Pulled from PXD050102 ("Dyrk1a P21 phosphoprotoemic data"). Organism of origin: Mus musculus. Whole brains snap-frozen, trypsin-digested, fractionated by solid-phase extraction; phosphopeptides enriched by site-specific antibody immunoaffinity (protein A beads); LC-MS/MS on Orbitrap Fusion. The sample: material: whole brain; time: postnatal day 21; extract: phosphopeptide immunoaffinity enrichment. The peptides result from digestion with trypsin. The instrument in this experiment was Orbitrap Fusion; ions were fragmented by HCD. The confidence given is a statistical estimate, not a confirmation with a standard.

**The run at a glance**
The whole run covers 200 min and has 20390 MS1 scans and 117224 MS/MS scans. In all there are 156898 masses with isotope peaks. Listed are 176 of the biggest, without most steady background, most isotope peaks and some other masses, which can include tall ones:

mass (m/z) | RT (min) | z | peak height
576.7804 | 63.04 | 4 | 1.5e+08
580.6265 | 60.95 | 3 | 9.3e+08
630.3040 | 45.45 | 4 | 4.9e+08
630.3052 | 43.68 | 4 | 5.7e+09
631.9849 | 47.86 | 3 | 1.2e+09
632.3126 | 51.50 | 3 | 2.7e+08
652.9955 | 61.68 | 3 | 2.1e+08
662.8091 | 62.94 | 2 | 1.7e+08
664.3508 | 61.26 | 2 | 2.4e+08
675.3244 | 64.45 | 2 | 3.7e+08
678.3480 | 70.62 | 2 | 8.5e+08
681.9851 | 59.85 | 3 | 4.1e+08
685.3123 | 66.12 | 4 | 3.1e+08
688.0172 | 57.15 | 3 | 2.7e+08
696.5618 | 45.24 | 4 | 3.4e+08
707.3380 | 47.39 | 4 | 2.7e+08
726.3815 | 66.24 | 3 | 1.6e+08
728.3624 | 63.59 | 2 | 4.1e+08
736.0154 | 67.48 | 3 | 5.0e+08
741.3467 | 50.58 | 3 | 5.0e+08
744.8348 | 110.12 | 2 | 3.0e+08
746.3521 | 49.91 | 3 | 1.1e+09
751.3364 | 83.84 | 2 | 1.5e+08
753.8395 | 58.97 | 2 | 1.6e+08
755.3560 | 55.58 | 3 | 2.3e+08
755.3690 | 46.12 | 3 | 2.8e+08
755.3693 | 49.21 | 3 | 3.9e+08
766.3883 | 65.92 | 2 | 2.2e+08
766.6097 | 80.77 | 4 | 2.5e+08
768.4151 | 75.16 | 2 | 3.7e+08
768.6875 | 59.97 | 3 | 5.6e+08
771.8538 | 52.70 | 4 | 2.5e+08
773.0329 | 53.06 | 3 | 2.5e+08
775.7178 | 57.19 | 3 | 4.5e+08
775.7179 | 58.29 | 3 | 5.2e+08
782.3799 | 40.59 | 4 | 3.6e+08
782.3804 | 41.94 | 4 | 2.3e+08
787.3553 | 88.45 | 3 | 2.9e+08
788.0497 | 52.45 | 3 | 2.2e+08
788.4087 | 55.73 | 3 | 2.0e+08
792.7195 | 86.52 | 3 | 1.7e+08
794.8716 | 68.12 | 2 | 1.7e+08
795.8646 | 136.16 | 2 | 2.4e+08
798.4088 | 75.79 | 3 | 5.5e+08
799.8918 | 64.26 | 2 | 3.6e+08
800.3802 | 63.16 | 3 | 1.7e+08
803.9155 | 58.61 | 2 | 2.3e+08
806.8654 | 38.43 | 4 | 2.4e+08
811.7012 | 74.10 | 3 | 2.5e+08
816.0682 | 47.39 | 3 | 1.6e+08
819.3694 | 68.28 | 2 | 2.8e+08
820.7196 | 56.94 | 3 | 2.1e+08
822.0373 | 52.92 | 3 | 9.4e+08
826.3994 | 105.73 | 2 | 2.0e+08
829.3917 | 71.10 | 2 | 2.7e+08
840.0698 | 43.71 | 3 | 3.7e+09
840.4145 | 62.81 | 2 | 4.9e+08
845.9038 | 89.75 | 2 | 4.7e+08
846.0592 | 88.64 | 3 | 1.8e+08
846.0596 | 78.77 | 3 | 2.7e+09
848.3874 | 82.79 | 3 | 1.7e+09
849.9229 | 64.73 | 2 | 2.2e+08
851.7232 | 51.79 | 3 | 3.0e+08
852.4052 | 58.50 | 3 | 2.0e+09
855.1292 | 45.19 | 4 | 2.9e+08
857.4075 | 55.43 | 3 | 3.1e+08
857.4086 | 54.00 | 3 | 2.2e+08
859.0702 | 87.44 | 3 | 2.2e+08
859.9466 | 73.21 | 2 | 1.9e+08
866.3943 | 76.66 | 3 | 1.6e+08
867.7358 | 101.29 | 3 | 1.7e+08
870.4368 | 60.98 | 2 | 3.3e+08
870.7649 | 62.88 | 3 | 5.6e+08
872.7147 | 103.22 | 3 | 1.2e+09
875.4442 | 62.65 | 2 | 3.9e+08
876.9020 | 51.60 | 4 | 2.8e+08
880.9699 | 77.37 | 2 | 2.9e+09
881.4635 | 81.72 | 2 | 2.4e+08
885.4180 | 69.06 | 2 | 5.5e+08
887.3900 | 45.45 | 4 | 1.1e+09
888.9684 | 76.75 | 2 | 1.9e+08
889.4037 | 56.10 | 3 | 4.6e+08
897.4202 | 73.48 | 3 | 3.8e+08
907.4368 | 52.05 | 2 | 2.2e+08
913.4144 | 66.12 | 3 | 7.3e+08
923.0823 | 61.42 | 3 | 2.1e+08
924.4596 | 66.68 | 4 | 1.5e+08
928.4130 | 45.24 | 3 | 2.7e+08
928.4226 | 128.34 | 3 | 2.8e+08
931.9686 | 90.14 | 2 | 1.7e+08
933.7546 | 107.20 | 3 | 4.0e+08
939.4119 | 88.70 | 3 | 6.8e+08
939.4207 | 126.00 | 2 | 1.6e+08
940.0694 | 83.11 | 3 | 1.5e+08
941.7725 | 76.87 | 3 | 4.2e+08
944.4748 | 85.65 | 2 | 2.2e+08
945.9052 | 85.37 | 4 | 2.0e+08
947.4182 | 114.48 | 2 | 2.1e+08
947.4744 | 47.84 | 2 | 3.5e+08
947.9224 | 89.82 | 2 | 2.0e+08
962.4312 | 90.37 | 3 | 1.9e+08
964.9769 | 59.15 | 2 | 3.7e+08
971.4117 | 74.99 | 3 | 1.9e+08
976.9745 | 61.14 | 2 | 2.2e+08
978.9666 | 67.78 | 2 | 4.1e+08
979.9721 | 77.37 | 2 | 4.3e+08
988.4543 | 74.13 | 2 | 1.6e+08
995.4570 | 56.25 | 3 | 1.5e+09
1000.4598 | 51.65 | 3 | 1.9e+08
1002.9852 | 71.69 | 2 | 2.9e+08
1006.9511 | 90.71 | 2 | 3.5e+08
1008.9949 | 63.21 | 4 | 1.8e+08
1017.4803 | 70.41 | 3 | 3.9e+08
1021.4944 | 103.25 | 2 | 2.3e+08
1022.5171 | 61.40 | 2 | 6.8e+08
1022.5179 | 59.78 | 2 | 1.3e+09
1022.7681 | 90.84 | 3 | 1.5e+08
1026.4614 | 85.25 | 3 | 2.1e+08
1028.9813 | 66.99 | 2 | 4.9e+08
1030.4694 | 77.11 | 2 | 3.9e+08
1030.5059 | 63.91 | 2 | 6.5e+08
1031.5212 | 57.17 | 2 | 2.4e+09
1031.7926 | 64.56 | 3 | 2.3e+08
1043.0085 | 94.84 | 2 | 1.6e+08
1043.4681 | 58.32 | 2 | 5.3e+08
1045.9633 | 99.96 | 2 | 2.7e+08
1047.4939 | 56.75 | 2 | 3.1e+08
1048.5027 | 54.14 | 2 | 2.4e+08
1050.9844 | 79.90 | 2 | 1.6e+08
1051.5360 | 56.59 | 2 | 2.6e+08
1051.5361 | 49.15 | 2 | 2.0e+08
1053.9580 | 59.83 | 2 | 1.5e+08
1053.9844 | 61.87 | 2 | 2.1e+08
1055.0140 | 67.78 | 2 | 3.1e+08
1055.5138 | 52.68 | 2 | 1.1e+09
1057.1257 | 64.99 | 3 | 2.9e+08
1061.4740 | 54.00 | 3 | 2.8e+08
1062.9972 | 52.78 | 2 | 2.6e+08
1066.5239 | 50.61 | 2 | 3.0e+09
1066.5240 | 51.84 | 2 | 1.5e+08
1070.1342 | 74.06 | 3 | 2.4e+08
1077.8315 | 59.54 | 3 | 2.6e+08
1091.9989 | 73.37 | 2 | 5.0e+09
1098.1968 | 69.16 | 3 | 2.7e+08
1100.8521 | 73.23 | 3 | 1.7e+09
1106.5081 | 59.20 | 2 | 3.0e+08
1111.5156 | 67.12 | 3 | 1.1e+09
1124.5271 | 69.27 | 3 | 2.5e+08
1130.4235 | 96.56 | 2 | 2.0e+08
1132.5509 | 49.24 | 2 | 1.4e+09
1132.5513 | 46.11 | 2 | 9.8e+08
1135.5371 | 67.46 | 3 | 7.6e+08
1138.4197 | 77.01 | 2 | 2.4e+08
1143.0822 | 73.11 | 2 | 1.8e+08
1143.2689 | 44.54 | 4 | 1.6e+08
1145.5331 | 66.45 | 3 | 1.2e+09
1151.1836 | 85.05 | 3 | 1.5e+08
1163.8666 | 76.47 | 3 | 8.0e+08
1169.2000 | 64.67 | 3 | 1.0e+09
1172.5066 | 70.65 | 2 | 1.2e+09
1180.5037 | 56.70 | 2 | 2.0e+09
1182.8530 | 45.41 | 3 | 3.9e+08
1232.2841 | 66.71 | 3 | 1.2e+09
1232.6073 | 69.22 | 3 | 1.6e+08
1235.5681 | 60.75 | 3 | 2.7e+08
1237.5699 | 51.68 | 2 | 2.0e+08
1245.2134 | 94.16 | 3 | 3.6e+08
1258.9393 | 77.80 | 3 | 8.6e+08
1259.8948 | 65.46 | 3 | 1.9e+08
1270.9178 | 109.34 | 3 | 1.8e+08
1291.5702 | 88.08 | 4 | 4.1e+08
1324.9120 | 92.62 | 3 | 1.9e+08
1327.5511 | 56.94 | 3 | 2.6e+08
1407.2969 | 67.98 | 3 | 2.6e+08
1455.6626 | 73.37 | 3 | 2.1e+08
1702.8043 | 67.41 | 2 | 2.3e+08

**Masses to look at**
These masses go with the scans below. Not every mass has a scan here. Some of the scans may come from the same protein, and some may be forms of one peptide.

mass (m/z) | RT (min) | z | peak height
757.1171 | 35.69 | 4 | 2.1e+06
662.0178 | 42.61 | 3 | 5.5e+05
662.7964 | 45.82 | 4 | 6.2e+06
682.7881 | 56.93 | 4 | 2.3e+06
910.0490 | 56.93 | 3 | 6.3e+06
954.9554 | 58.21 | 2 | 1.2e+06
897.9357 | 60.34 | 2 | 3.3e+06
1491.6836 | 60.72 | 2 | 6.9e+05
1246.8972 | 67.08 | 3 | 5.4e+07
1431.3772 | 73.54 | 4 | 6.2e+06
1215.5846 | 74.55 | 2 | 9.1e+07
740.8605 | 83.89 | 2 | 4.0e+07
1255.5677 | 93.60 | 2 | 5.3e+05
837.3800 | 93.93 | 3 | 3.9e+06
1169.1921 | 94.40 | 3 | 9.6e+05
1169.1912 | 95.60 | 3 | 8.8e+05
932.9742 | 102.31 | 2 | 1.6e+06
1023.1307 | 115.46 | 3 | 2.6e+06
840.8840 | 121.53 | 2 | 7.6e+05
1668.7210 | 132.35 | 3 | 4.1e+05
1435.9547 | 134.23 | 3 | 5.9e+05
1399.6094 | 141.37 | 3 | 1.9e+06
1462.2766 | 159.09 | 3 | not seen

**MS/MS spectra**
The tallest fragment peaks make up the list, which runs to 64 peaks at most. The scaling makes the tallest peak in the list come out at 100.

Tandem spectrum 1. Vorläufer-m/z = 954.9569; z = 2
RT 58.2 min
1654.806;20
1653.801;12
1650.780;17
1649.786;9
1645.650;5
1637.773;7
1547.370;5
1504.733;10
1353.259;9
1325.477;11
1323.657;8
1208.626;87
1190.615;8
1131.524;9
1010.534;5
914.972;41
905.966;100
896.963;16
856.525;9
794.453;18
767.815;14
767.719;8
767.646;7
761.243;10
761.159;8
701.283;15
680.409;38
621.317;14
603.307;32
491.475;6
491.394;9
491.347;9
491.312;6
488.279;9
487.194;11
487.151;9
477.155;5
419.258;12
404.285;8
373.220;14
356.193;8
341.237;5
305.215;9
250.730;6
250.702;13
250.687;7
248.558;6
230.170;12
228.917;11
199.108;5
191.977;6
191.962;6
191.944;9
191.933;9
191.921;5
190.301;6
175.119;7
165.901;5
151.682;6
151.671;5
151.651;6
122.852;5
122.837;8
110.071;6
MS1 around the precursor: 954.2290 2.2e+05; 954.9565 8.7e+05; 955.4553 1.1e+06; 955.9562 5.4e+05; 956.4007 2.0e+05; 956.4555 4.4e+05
Likeliest peptide: (tmtpro)-NS(ph)DPTSENPPLPTR
ID confidence: 99%
From: Traf2 and NCK-interacting protein kinase (Tnik, P83510)
Peak labels: 905.966 is precursor-H3PO4 2+ | 1208.626 is y11 | 680.409 is y6 | 603.307 is b3-H3PO4 | 794.453 is y7 | 701.283 is b3 | 373.220 is y3 | 419.258 is b1 | 305.215 is whole tag | 488.279 is b2-H3PO4 | 1131.524 is b8-H3PO4 | 1323.657 is y12 | 1190.615 is y11-H2O | 356.193 is y3-NH3 | 175.119 is y1 | 1010.534 is y9 | 199.108 is internal PT

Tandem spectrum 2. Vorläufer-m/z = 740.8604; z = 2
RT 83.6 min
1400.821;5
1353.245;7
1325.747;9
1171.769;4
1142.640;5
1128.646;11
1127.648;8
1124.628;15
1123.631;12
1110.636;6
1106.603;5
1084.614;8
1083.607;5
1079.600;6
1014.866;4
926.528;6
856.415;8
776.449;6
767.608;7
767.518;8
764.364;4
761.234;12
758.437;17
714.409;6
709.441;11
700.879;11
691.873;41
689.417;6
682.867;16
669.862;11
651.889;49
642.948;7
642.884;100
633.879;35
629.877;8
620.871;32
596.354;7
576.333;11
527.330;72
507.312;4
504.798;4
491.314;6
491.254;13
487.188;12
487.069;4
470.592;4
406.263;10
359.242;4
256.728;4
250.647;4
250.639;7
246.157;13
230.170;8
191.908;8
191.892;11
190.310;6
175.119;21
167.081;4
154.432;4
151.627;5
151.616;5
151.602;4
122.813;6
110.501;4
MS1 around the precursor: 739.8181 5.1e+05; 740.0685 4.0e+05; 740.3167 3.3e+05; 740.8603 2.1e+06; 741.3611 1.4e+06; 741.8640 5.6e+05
Likeliest peptide: (tmtpro)-TTS(ph)IS(ph)PALAR
ID confidence: 95%
From: Traf2 and NCK-interacting protein kinase (Tnik, P83510)
Peak labels: 527.330 is y5 | 691.873 is precursor-H3PO4 2+ | 175.119 is y1 | 246.157 is y2 | 709.441 is y7-H3PO4 | 576.333 is b3-H3PO4 | 406.263 is b1 | 856.415 is b5-H3PO4 | 596.354 is y6-H3PO4 | 689.417 is b4-H3PO4 | 359.242 is y3 | 507.312 is b2

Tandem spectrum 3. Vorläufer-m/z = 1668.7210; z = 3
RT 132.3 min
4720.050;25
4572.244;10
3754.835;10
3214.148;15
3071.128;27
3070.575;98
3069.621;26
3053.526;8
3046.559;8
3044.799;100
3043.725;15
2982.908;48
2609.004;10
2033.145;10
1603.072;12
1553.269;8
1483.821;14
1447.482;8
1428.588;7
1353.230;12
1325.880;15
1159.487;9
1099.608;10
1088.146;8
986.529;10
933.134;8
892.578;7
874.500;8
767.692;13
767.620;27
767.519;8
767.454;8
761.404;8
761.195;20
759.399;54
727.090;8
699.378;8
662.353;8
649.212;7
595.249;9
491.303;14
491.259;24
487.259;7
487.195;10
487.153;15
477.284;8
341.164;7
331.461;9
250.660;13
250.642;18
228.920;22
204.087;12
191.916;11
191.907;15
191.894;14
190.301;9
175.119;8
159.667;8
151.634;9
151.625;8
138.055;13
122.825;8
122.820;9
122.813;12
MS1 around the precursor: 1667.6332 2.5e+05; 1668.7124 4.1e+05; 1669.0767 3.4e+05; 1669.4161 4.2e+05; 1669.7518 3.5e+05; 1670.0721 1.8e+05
Likeliest peptide: (tmtpro)-GEK(tmtpro)DETEYEYS(ph)GSEEEEEENDS(ph)GEPSSILNLPGESTLR selected as M+1
ID confidence: 10%
Competing matches: (tmtpro)-GEK(tmtpro)DETEY(ph)EYSGSEEEEEENDS(ph)GEPSSILNLPGESTLR selected as M+1 (10%); (tmtpro)-GEK(tmtpro)DETEYEYSGS(ph)EEEEEENDS(ph)GEPSSILNLPGESTLR selected as M+1 (5%); (tmtpro)-GEK(tmtpro)DETEY(ph)EYS(ph)GSEEEEEENDSGEPSSILNLPGESTLR selected as M+1 (5%)
The doubt is over which residue is modified.
From: Traf2 and NCK-interacting protein kinase (Tnik, P83510), if the peptide is right
Peak labels for the first candidate: 759.399 is y7 | 1483.821 is y14 | 1099.608 is y10 | 986.529 is y9 | 662.353 is y6 | 699.378 is b7 2+ | 175.119 is y1

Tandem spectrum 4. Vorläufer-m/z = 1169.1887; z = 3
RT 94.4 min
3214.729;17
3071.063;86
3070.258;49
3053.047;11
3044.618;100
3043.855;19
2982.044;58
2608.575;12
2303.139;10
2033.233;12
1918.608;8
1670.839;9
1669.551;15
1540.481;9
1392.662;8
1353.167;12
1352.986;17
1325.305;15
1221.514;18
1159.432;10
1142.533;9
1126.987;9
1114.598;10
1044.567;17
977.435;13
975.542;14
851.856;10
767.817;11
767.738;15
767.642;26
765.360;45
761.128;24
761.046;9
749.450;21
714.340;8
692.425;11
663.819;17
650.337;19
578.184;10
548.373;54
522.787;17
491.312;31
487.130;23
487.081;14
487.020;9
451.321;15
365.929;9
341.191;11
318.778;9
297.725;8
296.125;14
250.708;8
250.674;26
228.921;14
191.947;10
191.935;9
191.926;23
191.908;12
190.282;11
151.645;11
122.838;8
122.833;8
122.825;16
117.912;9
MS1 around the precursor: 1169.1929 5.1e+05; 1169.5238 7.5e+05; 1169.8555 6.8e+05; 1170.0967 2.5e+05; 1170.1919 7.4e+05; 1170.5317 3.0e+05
Likeliest peptide: (tmtpro)-DTEDPDDEGEGEDGLSITPSS(ph)PEGGSPK(tmtpro)
ID confidence: 90%
From: Protein phosphatase 1 regulatory subunit 3F (Ppp1r3f, Q9JIG4)
Peak labels: 548.373 is y2 | 765.360 is b4 | 749.450 is y5 | 650.337 is b3 | 1221.514 is b8 | 522.787 is y8-H3PO4 2+ | 663.819 is y10 2+ | 1044.567 is y8-H3PO4 | 451.321 is y1 | 975.542 is y7 | 977.435 is b6 | 692.425 is y4 | 578.184 is internal PSS(ph)PE | 1142.533 is y8 | 714.340 is y11 2+

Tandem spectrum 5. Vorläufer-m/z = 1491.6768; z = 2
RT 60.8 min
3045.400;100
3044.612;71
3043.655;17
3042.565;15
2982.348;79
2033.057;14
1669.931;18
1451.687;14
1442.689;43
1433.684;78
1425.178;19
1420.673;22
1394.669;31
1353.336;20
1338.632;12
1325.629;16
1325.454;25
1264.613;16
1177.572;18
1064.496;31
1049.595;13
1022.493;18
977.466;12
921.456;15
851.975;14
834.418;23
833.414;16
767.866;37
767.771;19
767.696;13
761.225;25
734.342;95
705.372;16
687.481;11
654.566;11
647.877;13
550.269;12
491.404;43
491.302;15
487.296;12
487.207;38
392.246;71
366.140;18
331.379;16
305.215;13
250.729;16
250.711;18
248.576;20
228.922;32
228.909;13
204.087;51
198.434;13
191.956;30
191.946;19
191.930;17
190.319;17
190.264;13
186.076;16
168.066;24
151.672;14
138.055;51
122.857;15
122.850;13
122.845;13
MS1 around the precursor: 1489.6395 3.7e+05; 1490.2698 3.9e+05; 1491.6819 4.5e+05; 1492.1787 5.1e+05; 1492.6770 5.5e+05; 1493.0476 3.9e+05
Likeliest peptide: (tmtpro)-SPSEESTTTTS(ph)PESISGSVPSSGSSGR
ID confidence: 80%
Competing matches: (tmtpro)-SPSEESTT(ph)TTSPESISGSVPSSGSSGR (5%)
The doubt is over which residue is modified.
From: UV excision repair protein RAD23 homolog A (Rad23a, P54726)
Peak labels for the first candidate: 734.342 is y8 | 2982.348 is precursor | 392.246 is b1 | 1442.689 is precursor-H3PO4 2+ | 1064.496 is y12 | 1394.669 is b11-H3PO4 | 834.418 is b5 | 1022.493 is b7 | 1177.572 is y13 | 833.414 is y9 | 1264.613 is y14 | 705.372 is b4 | 1325.629 is b10 | 921.456 is b6 | 305.215 is whole tag | 977.466 is y11

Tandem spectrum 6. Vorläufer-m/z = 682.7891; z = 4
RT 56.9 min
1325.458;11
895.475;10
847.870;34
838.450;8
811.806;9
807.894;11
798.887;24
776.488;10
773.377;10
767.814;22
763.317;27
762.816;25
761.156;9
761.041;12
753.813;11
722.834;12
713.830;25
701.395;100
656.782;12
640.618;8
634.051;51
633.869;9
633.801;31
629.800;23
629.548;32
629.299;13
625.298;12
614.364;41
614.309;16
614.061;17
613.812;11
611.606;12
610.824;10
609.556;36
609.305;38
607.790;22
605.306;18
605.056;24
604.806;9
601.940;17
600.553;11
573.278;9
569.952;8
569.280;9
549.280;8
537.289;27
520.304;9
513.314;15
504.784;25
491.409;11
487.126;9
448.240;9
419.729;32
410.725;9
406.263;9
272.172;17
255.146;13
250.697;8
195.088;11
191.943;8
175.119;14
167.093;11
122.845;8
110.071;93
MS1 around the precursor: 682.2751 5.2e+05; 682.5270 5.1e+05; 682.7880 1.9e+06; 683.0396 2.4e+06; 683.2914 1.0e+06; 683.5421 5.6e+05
Likeliest peptide: (tmtpro)-TNS(ph)SDS(ph)ERS(ph)PDLGHSTQIPR
ID confidence: 35%
Competing matches: (tmtpro)-TNS(ph)S(ph)DSERS(ph)PDLGHSTQIPR (30%); (tmtpro)-TNSS(ph)DS(ph)ERS(ph)PDLGHSTQIPR (20%); (tmtpro)-TNS(ph)S(ph)DS(ph)ERSPDLGHSTQIPR (10%)
The doubt is over which residue is modified.
From: Phosphofurin acidic cluster sorting protein 1 (Pacs1, Q8K212)
Peak labels for the first candidate: 701.395 is y6 | 110.071 is Imm-H | 614.364 is y5 | 419.729 is y7 2+ | 504.784 is y9 2+ | 272.172 is y2 | 513.314 is y4 | 175.119 is y1 | 255.146 is y2-NH3 | 895.475 is y8 | 610.824 is y11 2+ | 448.240 is y8 2+ | 410.725 is y7-H2O 2+ | 520.304 is b2 | 406.263 is b1 | 811.806 is b11-H3PO4 2+ | 838.450 is y7

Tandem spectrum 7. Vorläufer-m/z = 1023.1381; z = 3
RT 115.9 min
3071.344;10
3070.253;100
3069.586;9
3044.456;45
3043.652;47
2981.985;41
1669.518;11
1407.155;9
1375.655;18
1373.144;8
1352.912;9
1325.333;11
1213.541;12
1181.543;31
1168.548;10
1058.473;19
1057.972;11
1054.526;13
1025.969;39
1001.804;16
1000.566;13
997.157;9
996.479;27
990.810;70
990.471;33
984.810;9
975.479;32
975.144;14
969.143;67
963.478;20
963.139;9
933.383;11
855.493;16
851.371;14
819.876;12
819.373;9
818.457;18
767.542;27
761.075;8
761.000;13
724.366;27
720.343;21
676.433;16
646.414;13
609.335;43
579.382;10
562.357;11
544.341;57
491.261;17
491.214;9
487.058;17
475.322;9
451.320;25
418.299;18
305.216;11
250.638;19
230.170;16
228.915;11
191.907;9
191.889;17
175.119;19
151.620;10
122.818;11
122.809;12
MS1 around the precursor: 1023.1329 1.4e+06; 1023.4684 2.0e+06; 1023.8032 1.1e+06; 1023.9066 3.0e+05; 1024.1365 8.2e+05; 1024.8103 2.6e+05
Likeliest peptide: (tmtpro)-LGS(ph)PVDGLQDM(ox)DRDDLTDDSVFTR
ID confidence: 90%
From: Zinc finger protein 318 (Znf318, Q99PP2)
Peak labels: 990.810 is precursor-H3PO4 3+ 13C | 544.341 is b3-H3PO4 | 609.335 is y5 | 1025.969 is y18-CH4SO 2+ | 990.471 is precursor-H3PO4 3+ | 1181.543 is y21-CH4SO 2+ | 724.366 is y6 | 720.343 is y12 2+ | 1058.473 is y18 2+ 13C | 175.119 is y1 | 418.299 is b1 | 1001.804 is precursor-CH4SO 3+ | 855.493 is b6-H3PO4 | 851.371 is y14 2+ | 1213.541 is y21 2+ | 819.876 is y14-CH4SO 2+ 13C | 1057.972 is y18 2+ | 305.216 is whole tag | 1168.548 is y10 | 819.373 is y14-CH4SO 2+ | 475.322 is b2

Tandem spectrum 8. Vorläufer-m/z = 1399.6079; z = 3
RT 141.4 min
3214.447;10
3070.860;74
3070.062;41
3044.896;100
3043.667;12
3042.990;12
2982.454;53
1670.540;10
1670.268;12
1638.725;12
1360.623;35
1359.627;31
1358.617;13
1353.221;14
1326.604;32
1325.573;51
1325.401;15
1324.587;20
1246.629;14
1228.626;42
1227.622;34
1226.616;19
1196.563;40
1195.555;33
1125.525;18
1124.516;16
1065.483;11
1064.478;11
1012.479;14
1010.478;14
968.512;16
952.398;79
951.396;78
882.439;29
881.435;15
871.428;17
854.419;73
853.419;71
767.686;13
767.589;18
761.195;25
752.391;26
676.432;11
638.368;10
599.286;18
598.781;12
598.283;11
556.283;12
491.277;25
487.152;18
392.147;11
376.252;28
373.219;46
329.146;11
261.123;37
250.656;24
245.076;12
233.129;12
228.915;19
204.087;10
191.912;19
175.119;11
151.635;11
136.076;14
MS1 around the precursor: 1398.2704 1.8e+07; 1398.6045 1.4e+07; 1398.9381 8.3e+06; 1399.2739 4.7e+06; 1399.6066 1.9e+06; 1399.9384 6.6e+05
Likeliest peptide: unassigned

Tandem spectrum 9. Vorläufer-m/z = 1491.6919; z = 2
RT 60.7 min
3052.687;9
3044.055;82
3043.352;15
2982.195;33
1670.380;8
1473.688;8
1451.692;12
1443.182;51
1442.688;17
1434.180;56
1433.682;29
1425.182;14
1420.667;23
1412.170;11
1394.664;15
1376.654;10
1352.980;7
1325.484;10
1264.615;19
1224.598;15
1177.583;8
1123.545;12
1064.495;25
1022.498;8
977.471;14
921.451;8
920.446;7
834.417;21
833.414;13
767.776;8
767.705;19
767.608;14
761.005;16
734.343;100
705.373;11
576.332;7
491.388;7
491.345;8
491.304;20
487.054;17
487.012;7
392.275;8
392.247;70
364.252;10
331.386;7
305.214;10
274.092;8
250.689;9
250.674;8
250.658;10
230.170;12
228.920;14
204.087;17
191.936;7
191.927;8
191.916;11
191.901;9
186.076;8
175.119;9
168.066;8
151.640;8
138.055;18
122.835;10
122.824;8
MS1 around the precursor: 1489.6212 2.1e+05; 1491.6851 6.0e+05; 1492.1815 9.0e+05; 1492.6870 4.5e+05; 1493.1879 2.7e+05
Likeliest peptide: (tmtpro)-SPSEESTTTTS(ph)PESISGSVPSSGSSGR
ID confidence: 75%
Competing matches: (tmtpro)-SPSEESTTTT(ph)SPESISGSVPSSGSSGR (10%)
The doubt is over which residue is modified.
From: UV excision repair protein RAD23 homolog A (Rad23a, P54726)
Peak labels for the first candidate: 734.343 is y8 | 392.247 is b1 | 1443.182 is precursor-H3PO4 2+ 13C | 1064.495 is y12 | 834.417 is b5 | 1264.615 is y14 | 1442.688 is precursor-H3PO4 2+ | 1394.664 is b11-H3PO4 | 1224.598 is b9 | 977.471 is y11 | 833.414 is y9 | 1123.545 is b8 | 705.373 is b4 | 364.252 is a1 | 305.214 is whole tag | 175.119 is y1 | 1473.688 is y16-NH3 | 1177.583 is y13 | 1022.498 is b7 | 921.451 is b6 | 920.446 is y10 | 576.332 is b3

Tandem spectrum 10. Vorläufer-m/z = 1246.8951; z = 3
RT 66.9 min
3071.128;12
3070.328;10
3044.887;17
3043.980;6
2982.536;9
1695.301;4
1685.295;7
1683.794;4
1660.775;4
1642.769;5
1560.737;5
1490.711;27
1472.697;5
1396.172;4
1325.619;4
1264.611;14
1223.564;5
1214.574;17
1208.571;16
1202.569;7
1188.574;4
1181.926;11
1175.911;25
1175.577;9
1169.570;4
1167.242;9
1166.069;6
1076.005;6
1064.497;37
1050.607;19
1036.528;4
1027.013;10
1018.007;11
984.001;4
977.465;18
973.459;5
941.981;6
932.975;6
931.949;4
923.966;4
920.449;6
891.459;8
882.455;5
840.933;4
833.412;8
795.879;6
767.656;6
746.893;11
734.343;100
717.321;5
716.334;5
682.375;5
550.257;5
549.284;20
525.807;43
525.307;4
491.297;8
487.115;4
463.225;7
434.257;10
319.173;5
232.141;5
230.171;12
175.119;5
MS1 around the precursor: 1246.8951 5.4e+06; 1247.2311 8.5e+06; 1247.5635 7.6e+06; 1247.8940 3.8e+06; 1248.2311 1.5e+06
Likeliest peptide: (tmtpro)-EDK(tmtpro)S(ph)PSEESTTTTS(ph)PESISGSVPSSGSSGR
ID confidence: 95%
From: UV excision repair protein RAD23 homolog A (Rad23a, P54726)
Peak labels: 734.343 is y8 | 525.807 is b4-H3PO4 2+ | 1064.497 is y12 | 1490.711 is y16 | 549.284 is b2 | 1050.607 is b4-H3PO4 | 977.465 is y11 | 1264.611 is y14 | 746.893 is b8-H3PO4 2+ | 434.257 is b1 | 491.297 is b3 2+ | 833.412 is y9 | 891.459 is b11-H3PO4 2+ | 463.225 is y5 | 941.981 is b12-H3PO4 2+ | 920.449 is y10 | 795.879 is b8 2+ | 1076.005 is b14-H3PO4 2+ | 232.141 is y2 | 717.321 is y8-NH3 | 716.334 is y8-H2O | 319.173 is y3 | 682.375 is b7-H3PO4 2+ | 550.257 is y6 | 1472.697 is y16-H2O | 175.119 is y1 | 1660.775 is b9-NH3 | 840.933 is b10-H3PO4 2+

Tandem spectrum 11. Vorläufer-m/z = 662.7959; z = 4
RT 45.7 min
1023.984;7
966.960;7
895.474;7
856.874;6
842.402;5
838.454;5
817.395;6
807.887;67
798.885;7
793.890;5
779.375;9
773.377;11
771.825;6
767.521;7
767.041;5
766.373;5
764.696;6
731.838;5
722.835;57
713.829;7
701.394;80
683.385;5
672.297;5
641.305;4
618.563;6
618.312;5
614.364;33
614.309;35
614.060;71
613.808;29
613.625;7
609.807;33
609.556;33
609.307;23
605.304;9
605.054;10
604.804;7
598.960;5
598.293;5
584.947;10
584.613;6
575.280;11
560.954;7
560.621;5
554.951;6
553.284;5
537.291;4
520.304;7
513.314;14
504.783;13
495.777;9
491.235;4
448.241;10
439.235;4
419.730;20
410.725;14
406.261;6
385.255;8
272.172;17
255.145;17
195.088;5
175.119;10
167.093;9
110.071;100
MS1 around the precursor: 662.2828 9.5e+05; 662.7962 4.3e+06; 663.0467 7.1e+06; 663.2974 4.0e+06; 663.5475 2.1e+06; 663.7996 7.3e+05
Likeliest peptide: (tmtpro)-TNS(ph)SDSERS(ph)PDLGHSTQIPR
ID confidence: 30%
Competing matches: (tmtpro)-TNSS(ph)DSERS(ph)PDLGHSTQIPR (20%); (tmtpro)-TNSSDS(ph)ERS(ph)PDLGHSTQIPR (15%); (tmtpro)-TNS(ph)S(ph)DSERSPDLGHSTQIPR (15%)
The doubt is over which residue is modified.
From: Phosphofurin acidic cluster sorting protein 1 (Pacs1, Q8K212), if the peptide is right
Peak labels for the first candidate: 110.071 is Imm-H | 701.394 is y6 | 614.364 is y5 | 419.730 is y7 2+ | 255.145 is y2-NH3 | 272.172 is y2 | 410.725 is y7-H2O 2+ | 513.314 is y4 | 504.783 is y9 2+ | 175.119 is y1 | 448.241 is y8 2+ | 167.093 is internal GH-CO | 495.777 is y9-H2O 2+ | 385.255 is y3 | 520.304 is b2 | 895.474 is y8 | 406.261 is b1 | 856.874 is b13-H3PO4 2+ | 771.825 is b11-H3PO4 2+ | 838.454 is y7 | 195.088 is internal GH | 683.385 is y6-H2O | 439.235 is y8-H2O 2+

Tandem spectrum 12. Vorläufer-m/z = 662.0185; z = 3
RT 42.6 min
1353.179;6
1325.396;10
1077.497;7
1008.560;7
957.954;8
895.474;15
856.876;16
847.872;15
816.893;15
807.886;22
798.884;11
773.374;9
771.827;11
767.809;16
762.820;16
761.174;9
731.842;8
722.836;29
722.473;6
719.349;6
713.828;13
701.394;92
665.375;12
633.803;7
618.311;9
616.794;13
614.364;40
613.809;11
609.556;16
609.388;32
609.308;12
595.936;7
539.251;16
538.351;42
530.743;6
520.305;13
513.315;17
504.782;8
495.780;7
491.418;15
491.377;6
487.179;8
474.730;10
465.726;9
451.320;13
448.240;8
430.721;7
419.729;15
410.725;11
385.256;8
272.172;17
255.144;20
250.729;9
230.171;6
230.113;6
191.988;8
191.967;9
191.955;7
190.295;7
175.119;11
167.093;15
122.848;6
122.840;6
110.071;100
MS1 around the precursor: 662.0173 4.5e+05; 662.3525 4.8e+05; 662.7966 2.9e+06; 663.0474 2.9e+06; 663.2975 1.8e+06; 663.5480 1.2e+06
Likeliest peptide: (tmtpro)-SERSPDLGHSTQIPR
ID confidence: 99%
From: Phosphofurin acidic cluster sorting protein 1 (Pacs1, Q8K212)
Peak labels: 110.071 is Imm-H | 701.394 is y6 | 614.364 is y5 | 255.144 is y2-NH3 | 272.172 is y2 | 513.315 is y4 | 419.729 is y7 2+ | 895.474 is y8 | 410.725 is y7-H2O 2+ | 175.119 is y1 | 385.256 is y3 | 504.782 is y9 2+ | 448.240 is y8 2+ | 495.780 is y9-H2O 2+ | 1008.560 is y9

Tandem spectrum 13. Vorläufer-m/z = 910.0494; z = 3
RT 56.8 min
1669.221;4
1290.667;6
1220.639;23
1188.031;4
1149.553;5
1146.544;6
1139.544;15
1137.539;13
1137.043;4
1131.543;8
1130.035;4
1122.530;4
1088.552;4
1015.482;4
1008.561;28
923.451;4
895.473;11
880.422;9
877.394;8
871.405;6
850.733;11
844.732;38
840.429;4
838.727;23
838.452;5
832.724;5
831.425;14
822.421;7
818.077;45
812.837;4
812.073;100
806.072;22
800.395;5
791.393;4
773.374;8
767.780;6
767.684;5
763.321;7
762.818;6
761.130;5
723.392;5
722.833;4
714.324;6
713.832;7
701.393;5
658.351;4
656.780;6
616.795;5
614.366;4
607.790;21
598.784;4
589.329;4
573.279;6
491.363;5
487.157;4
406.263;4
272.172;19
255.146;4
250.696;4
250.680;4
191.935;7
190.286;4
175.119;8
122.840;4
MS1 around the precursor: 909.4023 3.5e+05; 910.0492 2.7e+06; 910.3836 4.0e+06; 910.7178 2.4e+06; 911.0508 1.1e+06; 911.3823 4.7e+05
Likeliest peptide: (tmtpro)-TNS(ph)SDS(ph)ERS(ph)PDLGHSTQIPR
ID confidence: 45%
Competing matches: (tmtpro)-TNSS(ph)DS(ph)ERS(ph)PDLGHSTQIPR (30%); (tmtpro)-TNS(ph)S(ph)DSERS(ph)PDLGHSTQIPR (20%)
The doubt is over which residue is modified.
From: Phosphofurin acidic cluster sorting protein 1 (Pacs1, Q8K212)
Peak labels for the first candidate: 1008.561 is y9 | 1220.639 is y11 | 272.172 is y2 | 895.473 is y8 | 175.119 is y1 | 877.394 is precursor-H3PO4 3+ | 871.405 is y15-H3PO4 2+ | 838.452 is y7 | 701.393 is y6 | 723.392 is y13-H3PO4 2+ | 791.393 is b5-H3PO4 | 614.366 is y5 | 589.329 is b3-H3PO4 | 255.146 is y2-NH3 | 406.263 is b1

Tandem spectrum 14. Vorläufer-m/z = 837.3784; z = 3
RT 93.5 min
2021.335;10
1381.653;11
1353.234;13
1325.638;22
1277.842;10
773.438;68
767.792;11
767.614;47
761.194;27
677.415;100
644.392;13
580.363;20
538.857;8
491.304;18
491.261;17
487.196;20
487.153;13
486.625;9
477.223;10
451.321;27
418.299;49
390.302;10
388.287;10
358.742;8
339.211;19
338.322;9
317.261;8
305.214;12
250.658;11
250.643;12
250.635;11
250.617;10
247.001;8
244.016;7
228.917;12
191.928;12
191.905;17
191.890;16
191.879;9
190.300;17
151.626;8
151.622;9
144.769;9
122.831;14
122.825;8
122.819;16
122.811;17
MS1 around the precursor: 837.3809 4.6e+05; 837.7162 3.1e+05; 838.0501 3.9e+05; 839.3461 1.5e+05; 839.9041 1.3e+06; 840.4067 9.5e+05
Likeliest peptide: (tmtpro)-LPEEPS(ph)S(ph)EDEQQPEK(tmtpro)
ID confidence: 90%
From: Intersectin-1 (Itsn1, Q9Z0R4)
Peak labels: 677.415 is y3 | 773.438 is b4 | 418.299 is b1 | 451.321 is y1 | 580.363 is y2 | 339.211 is y3 2+ | 644.392 is b3 | 305.214 is whole tag | 390.302 is a1

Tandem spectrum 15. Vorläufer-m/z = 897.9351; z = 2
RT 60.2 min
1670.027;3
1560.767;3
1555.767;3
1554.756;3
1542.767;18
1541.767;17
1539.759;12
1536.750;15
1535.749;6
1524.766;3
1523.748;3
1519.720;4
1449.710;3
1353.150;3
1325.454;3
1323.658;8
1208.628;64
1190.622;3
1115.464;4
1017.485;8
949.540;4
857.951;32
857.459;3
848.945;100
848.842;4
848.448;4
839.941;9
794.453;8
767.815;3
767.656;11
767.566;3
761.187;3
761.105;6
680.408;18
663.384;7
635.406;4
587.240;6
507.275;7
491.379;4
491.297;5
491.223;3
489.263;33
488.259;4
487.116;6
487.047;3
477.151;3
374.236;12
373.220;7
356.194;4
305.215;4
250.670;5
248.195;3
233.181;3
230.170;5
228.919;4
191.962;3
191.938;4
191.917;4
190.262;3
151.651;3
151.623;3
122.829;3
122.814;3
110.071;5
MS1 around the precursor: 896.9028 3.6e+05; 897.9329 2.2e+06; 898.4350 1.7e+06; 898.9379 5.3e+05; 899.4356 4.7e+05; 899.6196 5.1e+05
Relative to scan 1, the neutral mass is about 114.04 Da lighter. The peaks in common include scan 1's y3, y6, y7, y11 and y12. Moved by the same mass: scan 1's b3 to 587.240 (b2 here).
Likeliest peptide: (tmtpro)-S(ph)DPTSENPPLPTR
ID confidence: 99%
From: Traf2 and NCK-interacting protein kinase (Tnik, P83510)
Peak labels: 848.945 is precursor-H3PO4 2+ | 1208.628 is y11 | 489.263 is b2-H3PO4 | 680.408 is y6 | 1323.658 is y12 | 1017.485 is b7-H3PO4 | 794.453 is y7 | 373.220 is y3 | 663.384 is y6-NH3 | 587.240 is b2 | 356.194 is y3-NH3 | 305.215 is whole tag | 1115.464 is b7 | 1190.622 is y11-H2O

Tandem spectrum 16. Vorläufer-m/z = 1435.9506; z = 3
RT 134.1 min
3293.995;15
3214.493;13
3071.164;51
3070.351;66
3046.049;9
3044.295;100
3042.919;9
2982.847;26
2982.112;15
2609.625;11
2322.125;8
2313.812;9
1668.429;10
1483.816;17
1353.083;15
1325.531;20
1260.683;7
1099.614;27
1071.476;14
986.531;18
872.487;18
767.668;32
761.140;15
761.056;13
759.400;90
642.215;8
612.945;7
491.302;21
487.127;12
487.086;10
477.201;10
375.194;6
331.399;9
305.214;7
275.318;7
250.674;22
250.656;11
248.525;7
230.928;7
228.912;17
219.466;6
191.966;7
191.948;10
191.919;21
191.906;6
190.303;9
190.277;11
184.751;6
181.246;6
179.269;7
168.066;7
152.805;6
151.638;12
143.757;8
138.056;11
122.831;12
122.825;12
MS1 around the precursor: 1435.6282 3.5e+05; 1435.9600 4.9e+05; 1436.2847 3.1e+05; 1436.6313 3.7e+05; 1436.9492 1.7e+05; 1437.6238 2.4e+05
Likeliest peptide: (tmtpro)-DETEYEYS(ph)GSEEEEEENDSGEPSSILNLPGESTLR selected as M+1
ID confidence: 25%
Competing matches: (tmtpro)-DETEYEY(ph)SGSEEEEEENDSGEPSSILNLPGESTLR selected as M+1 (15%); (tmtpro)-DETEYEYSGS(ph)EEEEEENDSGEPSSILNLPGESTLR selected as M+1 (10%); (tmtpro)-DETEYEYSGSEEEEEENDS(ph)GEPSSILNLPGESTLR selected as M+1 (5%)
The doubt is over which residue is modified.
From: Traf2 and NCK-interacting protein kinase (Tnik, P83510), if the peptide is right
Peak labels for the first candidate: 759.400 is y7 | 1099.614 is y10 | 872.487 is y8 | 986.531 is y9 | 1483.816 is y14 | 1071.476 is b6 | 305.214 is whole tag

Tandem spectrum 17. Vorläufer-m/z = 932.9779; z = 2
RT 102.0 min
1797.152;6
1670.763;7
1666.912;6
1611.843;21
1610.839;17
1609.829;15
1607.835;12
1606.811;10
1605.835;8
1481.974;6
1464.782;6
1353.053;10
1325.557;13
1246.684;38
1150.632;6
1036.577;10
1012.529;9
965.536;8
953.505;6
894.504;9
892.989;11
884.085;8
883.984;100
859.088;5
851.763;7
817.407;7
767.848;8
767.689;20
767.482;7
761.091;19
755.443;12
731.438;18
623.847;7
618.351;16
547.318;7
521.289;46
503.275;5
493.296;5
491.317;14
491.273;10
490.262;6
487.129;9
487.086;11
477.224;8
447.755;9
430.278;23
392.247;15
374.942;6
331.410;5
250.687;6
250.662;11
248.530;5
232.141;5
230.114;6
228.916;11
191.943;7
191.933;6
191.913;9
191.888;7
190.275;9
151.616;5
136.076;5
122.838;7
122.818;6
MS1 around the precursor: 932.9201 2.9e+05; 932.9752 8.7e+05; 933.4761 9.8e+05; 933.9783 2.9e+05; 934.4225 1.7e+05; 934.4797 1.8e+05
Likeliest peptide: (tmtpro)-SEPPVS(ph)EPLDVVGR
ID confidence: 99%
From: Phosphofurin acidic cluster sorting protein 1 (Pacs1, Q8K212)
Peak labels: 883.984 is precursor-H3PO4 2+ | 521.289 is b2 | 1246.684 is y12-H3PO4 | 430.278 is y4 | 392.247 is b1 | 755.443 is y7 | 1012.529 is b7-H3PO4 | 623.847 is y12-H3PO4 2+ | 953.505 is y9-H3PO4 | 503.275 is b2-H2O | 232.141 is y2 | 493.296 is a2

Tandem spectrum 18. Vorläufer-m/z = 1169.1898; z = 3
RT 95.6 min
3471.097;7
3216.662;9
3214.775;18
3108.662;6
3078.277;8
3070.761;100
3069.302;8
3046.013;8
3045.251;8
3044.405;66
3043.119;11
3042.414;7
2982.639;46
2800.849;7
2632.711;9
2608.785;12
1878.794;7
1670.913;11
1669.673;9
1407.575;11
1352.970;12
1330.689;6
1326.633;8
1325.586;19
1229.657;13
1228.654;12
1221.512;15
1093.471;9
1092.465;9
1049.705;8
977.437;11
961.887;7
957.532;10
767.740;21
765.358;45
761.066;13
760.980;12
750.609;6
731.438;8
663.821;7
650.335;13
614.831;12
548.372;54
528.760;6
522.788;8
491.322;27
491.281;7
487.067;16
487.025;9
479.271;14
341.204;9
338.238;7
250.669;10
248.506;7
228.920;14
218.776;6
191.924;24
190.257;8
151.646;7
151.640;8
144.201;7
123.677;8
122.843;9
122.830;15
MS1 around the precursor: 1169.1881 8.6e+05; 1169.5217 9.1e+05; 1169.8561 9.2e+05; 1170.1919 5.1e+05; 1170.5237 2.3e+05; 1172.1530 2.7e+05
The same precursor as scan 4. A modification may sit on another residue here, which would move the fragments between the two sites. The peaks in common include that scan's b3, b4, b6, b8, y2 and y10 2+.
Likeliest peptide: (tmtpro)-DTEDPDDEGEGEDGLSITPSSPEGGS(ph)PK(tmtpro)
ID confidence: 90%
From: Protein phosphatase 1 regulatory subunit 3F (Ppp1r3f, Q9JIG4)
Peak labels: 548.372 is y2 | 765.358 is b4 | 1221.512 is b8 | 479.271 is y7-H3PO4 2+ | 650.335 is b3 | 1229.657 is y10-H3PO4 13C | 1228.654 is y10-H3PO4 | 614.831 is y10-H3PO4 2+ | 1407.575 is b10 | 977.437 is b6 | 957.532 is y7-H3PO4 | 1093.471 is b7 13C | 1092.465 is b7 | 3069.302 is y27-NH3 | 522.788 is y8-H3PO4 2+ | 1326.633 is y10 | 731.438 is y5-H3PO4 | 663.821 is y10 2+ | 1878.794 is b15

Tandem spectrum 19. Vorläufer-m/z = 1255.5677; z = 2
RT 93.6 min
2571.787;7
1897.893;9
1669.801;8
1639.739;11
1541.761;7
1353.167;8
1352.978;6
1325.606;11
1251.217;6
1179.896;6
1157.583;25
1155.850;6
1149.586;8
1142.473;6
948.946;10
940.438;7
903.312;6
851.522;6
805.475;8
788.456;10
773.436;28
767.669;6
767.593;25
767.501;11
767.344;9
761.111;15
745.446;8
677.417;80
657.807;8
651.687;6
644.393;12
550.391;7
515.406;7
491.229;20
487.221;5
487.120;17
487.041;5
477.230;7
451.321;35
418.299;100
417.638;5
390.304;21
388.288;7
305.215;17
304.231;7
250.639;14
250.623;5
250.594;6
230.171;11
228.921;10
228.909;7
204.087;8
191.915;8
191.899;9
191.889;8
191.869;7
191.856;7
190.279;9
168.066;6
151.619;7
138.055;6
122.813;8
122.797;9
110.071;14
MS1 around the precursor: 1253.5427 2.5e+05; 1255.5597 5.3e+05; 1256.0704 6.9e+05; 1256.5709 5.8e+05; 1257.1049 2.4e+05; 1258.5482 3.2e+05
The same neutral mass as scan 14, in a different charge state and at about the same time. The peaks in common include scan 14's b1, b3, b4, y1 and y3.
Likeliest peptide: (tmtpro)-LPEEPS(ph)S(ph)EDEQQPEK(tmtpro)
ID confidence: 90%
From: Intersectin-1 (Itsn1, Q9Z0R4)
Peak labels: 418.299 is b1 | 677.417 is y3 | 451.321 is y1 | 773.436 is b4 | 390.304 is a1 | 305.215 is whole tag | 644.393 is b3 | 788.456 is y4-NH3 | 805.475 is y4 | 745.446 is a4

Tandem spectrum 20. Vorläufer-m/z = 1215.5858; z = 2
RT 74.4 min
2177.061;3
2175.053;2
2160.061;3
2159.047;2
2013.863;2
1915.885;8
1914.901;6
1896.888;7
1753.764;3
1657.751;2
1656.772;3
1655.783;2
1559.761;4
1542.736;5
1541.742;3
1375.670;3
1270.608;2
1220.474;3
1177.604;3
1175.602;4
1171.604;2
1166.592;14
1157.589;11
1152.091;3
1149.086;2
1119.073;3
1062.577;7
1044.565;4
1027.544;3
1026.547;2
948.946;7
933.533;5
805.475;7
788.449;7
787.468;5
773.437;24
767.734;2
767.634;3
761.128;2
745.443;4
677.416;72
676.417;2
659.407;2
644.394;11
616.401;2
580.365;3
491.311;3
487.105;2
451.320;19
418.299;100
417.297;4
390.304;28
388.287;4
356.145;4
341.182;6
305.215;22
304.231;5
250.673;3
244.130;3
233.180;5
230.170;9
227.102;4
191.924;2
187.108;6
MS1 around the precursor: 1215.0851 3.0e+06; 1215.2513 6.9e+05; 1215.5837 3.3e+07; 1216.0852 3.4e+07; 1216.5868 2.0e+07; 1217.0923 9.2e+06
Compared with scan 14, the neutral mass is about 79.96 Da lighter. Shared peaks include scan 14's b1, b3, b4, y1, y2 and y3.
Likeliest peptide: (tmtpro)-LPEEPSS(ph)EDEQQPEK(tmtpro)
ID confidence: 70%
Competing matches: (tmtpro)-LPEEPS(ph)SEDEQQPEK(tmtpro) (25%)
The doubt is over which residue is modified.
From: Intersectin-1 (Itsn1, Q9Z0R4)
Peak labels for the first candidate: 418.299 is b1 | 677.416 is y3 | 390.304 is a1 | 773.437 is b4 | 305.215 is whole tag | 451.320 is y1 | 1166.592 is precursor-H3PO4 2+ | 644.394 is b3 | 805.475 is y4 | 1062.577 is y6 | 788.449 is y4-NH3 | 1914.901 is y14-H3PO4 | 787.468 is y4-H2O | 933.533 is y5 | 745.443 is a4 | 1559.761 is y11-H3PO4 | 227.102 is internal PE | 356.145 is internal PEE | 1044.565 is y6-H2O | 1177.604 is y7 | 580.365 is y2 | 1375.670 is y9-H3PO4 | 1027.544 is b7-H3PO4 13C | 1753.764 is b12 | 1656.772 is b12-H3PO4 13C | 1026.547 is b7-H3PO4 | 1655.783 is b12-H3PO4 | 616.401 is a3 | 659.407 is y3-H2O | 1270.608 is b9-H3PO4

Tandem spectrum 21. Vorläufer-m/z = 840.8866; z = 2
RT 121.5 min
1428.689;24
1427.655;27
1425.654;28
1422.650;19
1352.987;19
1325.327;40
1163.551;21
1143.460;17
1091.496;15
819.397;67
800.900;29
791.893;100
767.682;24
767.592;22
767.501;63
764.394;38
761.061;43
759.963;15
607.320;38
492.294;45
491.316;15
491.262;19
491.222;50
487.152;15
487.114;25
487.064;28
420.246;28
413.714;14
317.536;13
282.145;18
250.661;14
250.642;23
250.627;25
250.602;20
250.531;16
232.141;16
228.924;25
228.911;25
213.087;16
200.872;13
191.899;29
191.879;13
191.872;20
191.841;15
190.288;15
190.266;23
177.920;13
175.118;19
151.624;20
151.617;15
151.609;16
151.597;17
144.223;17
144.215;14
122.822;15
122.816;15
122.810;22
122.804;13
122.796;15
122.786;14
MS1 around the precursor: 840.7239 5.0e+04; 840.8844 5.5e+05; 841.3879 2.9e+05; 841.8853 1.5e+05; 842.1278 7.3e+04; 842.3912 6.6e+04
Likeliest peptide: (tmtpro)-DQFS(ph)PDDFLGR
ID confidence: 99%
From: Intersectin-1 (Itsn1, Q9Z0R4) (or a close relative)
Peak labels: 791.893 is precursor-H3PO4 2+ | 819.397 is y7 | 492.294 is y4 | 764.394 is b4-H3PO4 | 607.320 is y5 | 420.246 is b1 | 1163.551 is y10-H3PO4 | 175.118 is y1 | 232.141 is y2 | 1091.496 is b7-H3PO4

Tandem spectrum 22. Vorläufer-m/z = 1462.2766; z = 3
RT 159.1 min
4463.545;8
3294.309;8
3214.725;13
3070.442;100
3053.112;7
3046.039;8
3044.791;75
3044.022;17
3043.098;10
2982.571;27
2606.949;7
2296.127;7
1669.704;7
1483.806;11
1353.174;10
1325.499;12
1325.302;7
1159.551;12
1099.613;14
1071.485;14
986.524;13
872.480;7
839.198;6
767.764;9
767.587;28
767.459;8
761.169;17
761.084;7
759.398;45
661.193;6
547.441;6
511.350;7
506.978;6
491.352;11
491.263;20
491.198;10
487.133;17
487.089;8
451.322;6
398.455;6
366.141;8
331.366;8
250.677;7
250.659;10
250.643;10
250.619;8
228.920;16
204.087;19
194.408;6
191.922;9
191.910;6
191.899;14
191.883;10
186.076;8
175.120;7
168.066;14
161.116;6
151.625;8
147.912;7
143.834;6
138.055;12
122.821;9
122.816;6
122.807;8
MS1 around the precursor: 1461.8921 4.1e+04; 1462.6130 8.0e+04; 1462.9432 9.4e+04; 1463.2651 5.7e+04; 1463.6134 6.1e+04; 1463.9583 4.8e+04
Likeliest peptide: (tmtpro)-DETEYEYS(ph)GSEEEEEENDS(ph)GEPSSILNLPGESTLR
ID confidence: 15%
Competing matches: (tmtpro)-DETEYEYS(ph)GS(ph)EEEEEENDSGEPSSILNLPGESTLR (10%); (tmtpro)-DETEYEY(ph)S(ph)GSEEEEEENDSGEPSSILNLPGESTLR (10%); (tmtpro)-DETEYEY(ph)SGS(ph)EEEEEENDSGEPSSILNLPGESTLR (5%)
The doubt is over which residue is modified.
From: Traf2 and NCK-interacting protein kinase (Tnik, P83510), if the peptide is right
Peak labels for the first candidate: 759.398 is y7 | 1071.485 is b6 | 1099.613 is y10 | 986.524 is y9 | 1483.806 is y14 | 872.480 is y8 | 175.120 is y1

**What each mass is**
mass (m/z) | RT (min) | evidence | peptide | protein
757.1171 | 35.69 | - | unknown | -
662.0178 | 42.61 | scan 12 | (tmtpro)-SERSPDLGHSTQIPR | Pacs1
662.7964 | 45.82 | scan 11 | (tmtpro)-TNS(ph)SDSERS(ph)PDLGHSTQIPR (only a guess) | Pacs1, if the peptide is right
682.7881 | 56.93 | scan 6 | (tmtpro)-TNS(ph)SDS(ph)ERS(ph)PDLGHSTQIPR (site uncertain) | Pacs1
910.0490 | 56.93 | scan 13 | (tmtpro)-TNS(ph)SDS(ph)ERS(ph)PDLGHSTQIPR (site uncertain) | Pacs1
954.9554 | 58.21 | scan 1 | (tmtpro)-NS(ph)DPTSENPPLPTR | Tnik
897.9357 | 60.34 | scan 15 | (tmtpro)-S(ph)DPTSENPPLPTR | Tnik
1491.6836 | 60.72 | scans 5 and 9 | (tmtpro)-SPSEESTTTTS(ph)PESISGSVPSSGSSGR (site uncertain) | Rad23a
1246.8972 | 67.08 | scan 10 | (tmtpro)-EDK(tmtpro)S(ph)PSEESTTTTS(ph)PESISGSVPSSGSSGR | Rad23a
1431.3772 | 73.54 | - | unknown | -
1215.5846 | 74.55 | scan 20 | (tmtpro)-LPEEPSS(ph)EDEQQPEK(tmtpro) (site uncertain) | Itsn1
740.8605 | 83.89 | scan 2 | (tmtpro)-TTS(ph)IS(ph)PALAR | Tnik
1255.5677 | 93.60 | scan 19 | (tmtpro)-LPEEPS(ph)S(ph)EDEQQPEK(tmtpro) | Itsn1
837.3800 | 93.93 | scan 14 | (tmtpro)-LPEEPS(ph)S(ph)EDEQQPEK(tmtpro) | Itsn1
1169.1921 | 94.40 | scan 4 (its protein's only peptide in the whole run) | (tmtpro)-DTEDPDDEGEGEDGLSITPSS(ph)PEGGSPK(tmtpro) | Ppp1r3f (rests on one peptide)
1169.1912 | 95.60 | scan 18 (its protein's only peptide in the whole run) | (tmtpro)-DTEDPDDEGEGEDGLSITPSSPEGGS(ph)PK(tmtpro) | Ppp1r3f (rests on one peptide)
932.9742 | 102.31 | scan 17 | (tmtpro)-SEPPVS(ph)EPLDVVGR | Pacs1
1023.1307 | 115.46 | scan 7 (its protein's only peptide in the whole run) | (tmtpro)-LGS(ph)PVDGLQDM(ox)DRDDLTDDSVFTR | Znf318 (rests on one peptide)
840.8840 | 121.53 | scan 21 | (tmtpro)-DQFS(ph)PDDFLGR | Itsn1 (or a close relative)
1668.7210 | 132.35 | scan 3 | (tmtpro)-GEK(tmtpro)DETEYEYS(ph)GSEEEEEENDS(ph)GEPSSILNLPGESTLR selected as M+1 (only a guess) | Tnik, if the peptide is right
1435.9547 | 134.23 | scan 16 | (tmtpro)-DETEYEYS(ph)GSEEEEEENDSGEPSSILNLPGESTLR selected as M+1 (only a guess) | Tnik, if the peptide is right
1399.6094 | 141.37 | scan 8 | unknown | -
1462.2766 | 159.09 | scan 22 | (tmtpro)-DETEYEYS(ph)GSEEEEEENDS(ph)GEPSSILNLPGESTLR (only a guess) | Tnik, if the peptide is right

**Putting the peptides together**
- Scans 1, 2 and 15: 3 peptides of Traf2 and NCK-interacting protein kinase (Tnik, P83510). These scans cover residues 610-623 and 647-656 of its 1323 residues. Scans 3, 16 and 22 may belong here too.
- Scans 5, 9 and 10: 2 peptides of UV excision repair protein RAD23 homolog A (Rad23a, P54726). These scans cover residues 120-149 of its 363 residues.
- Scans 6, 12, 13 and 17: 3 peptides of Phosphofurin acidic cluster sorting protein 1 (Pacs1, Q8K212). These scans cover residues 524-543 and 694-707 of its 961 residues. Scan 11 may belong here too.
- Scans 14, 19, 20 and 21: 2 peptides of Intersectin-1 (Itsn1, Q9Z0R4). These scans cover residues 329-343 and 1660-1670 of its 1714 residues. 1 of the peptides could also come from a close relative.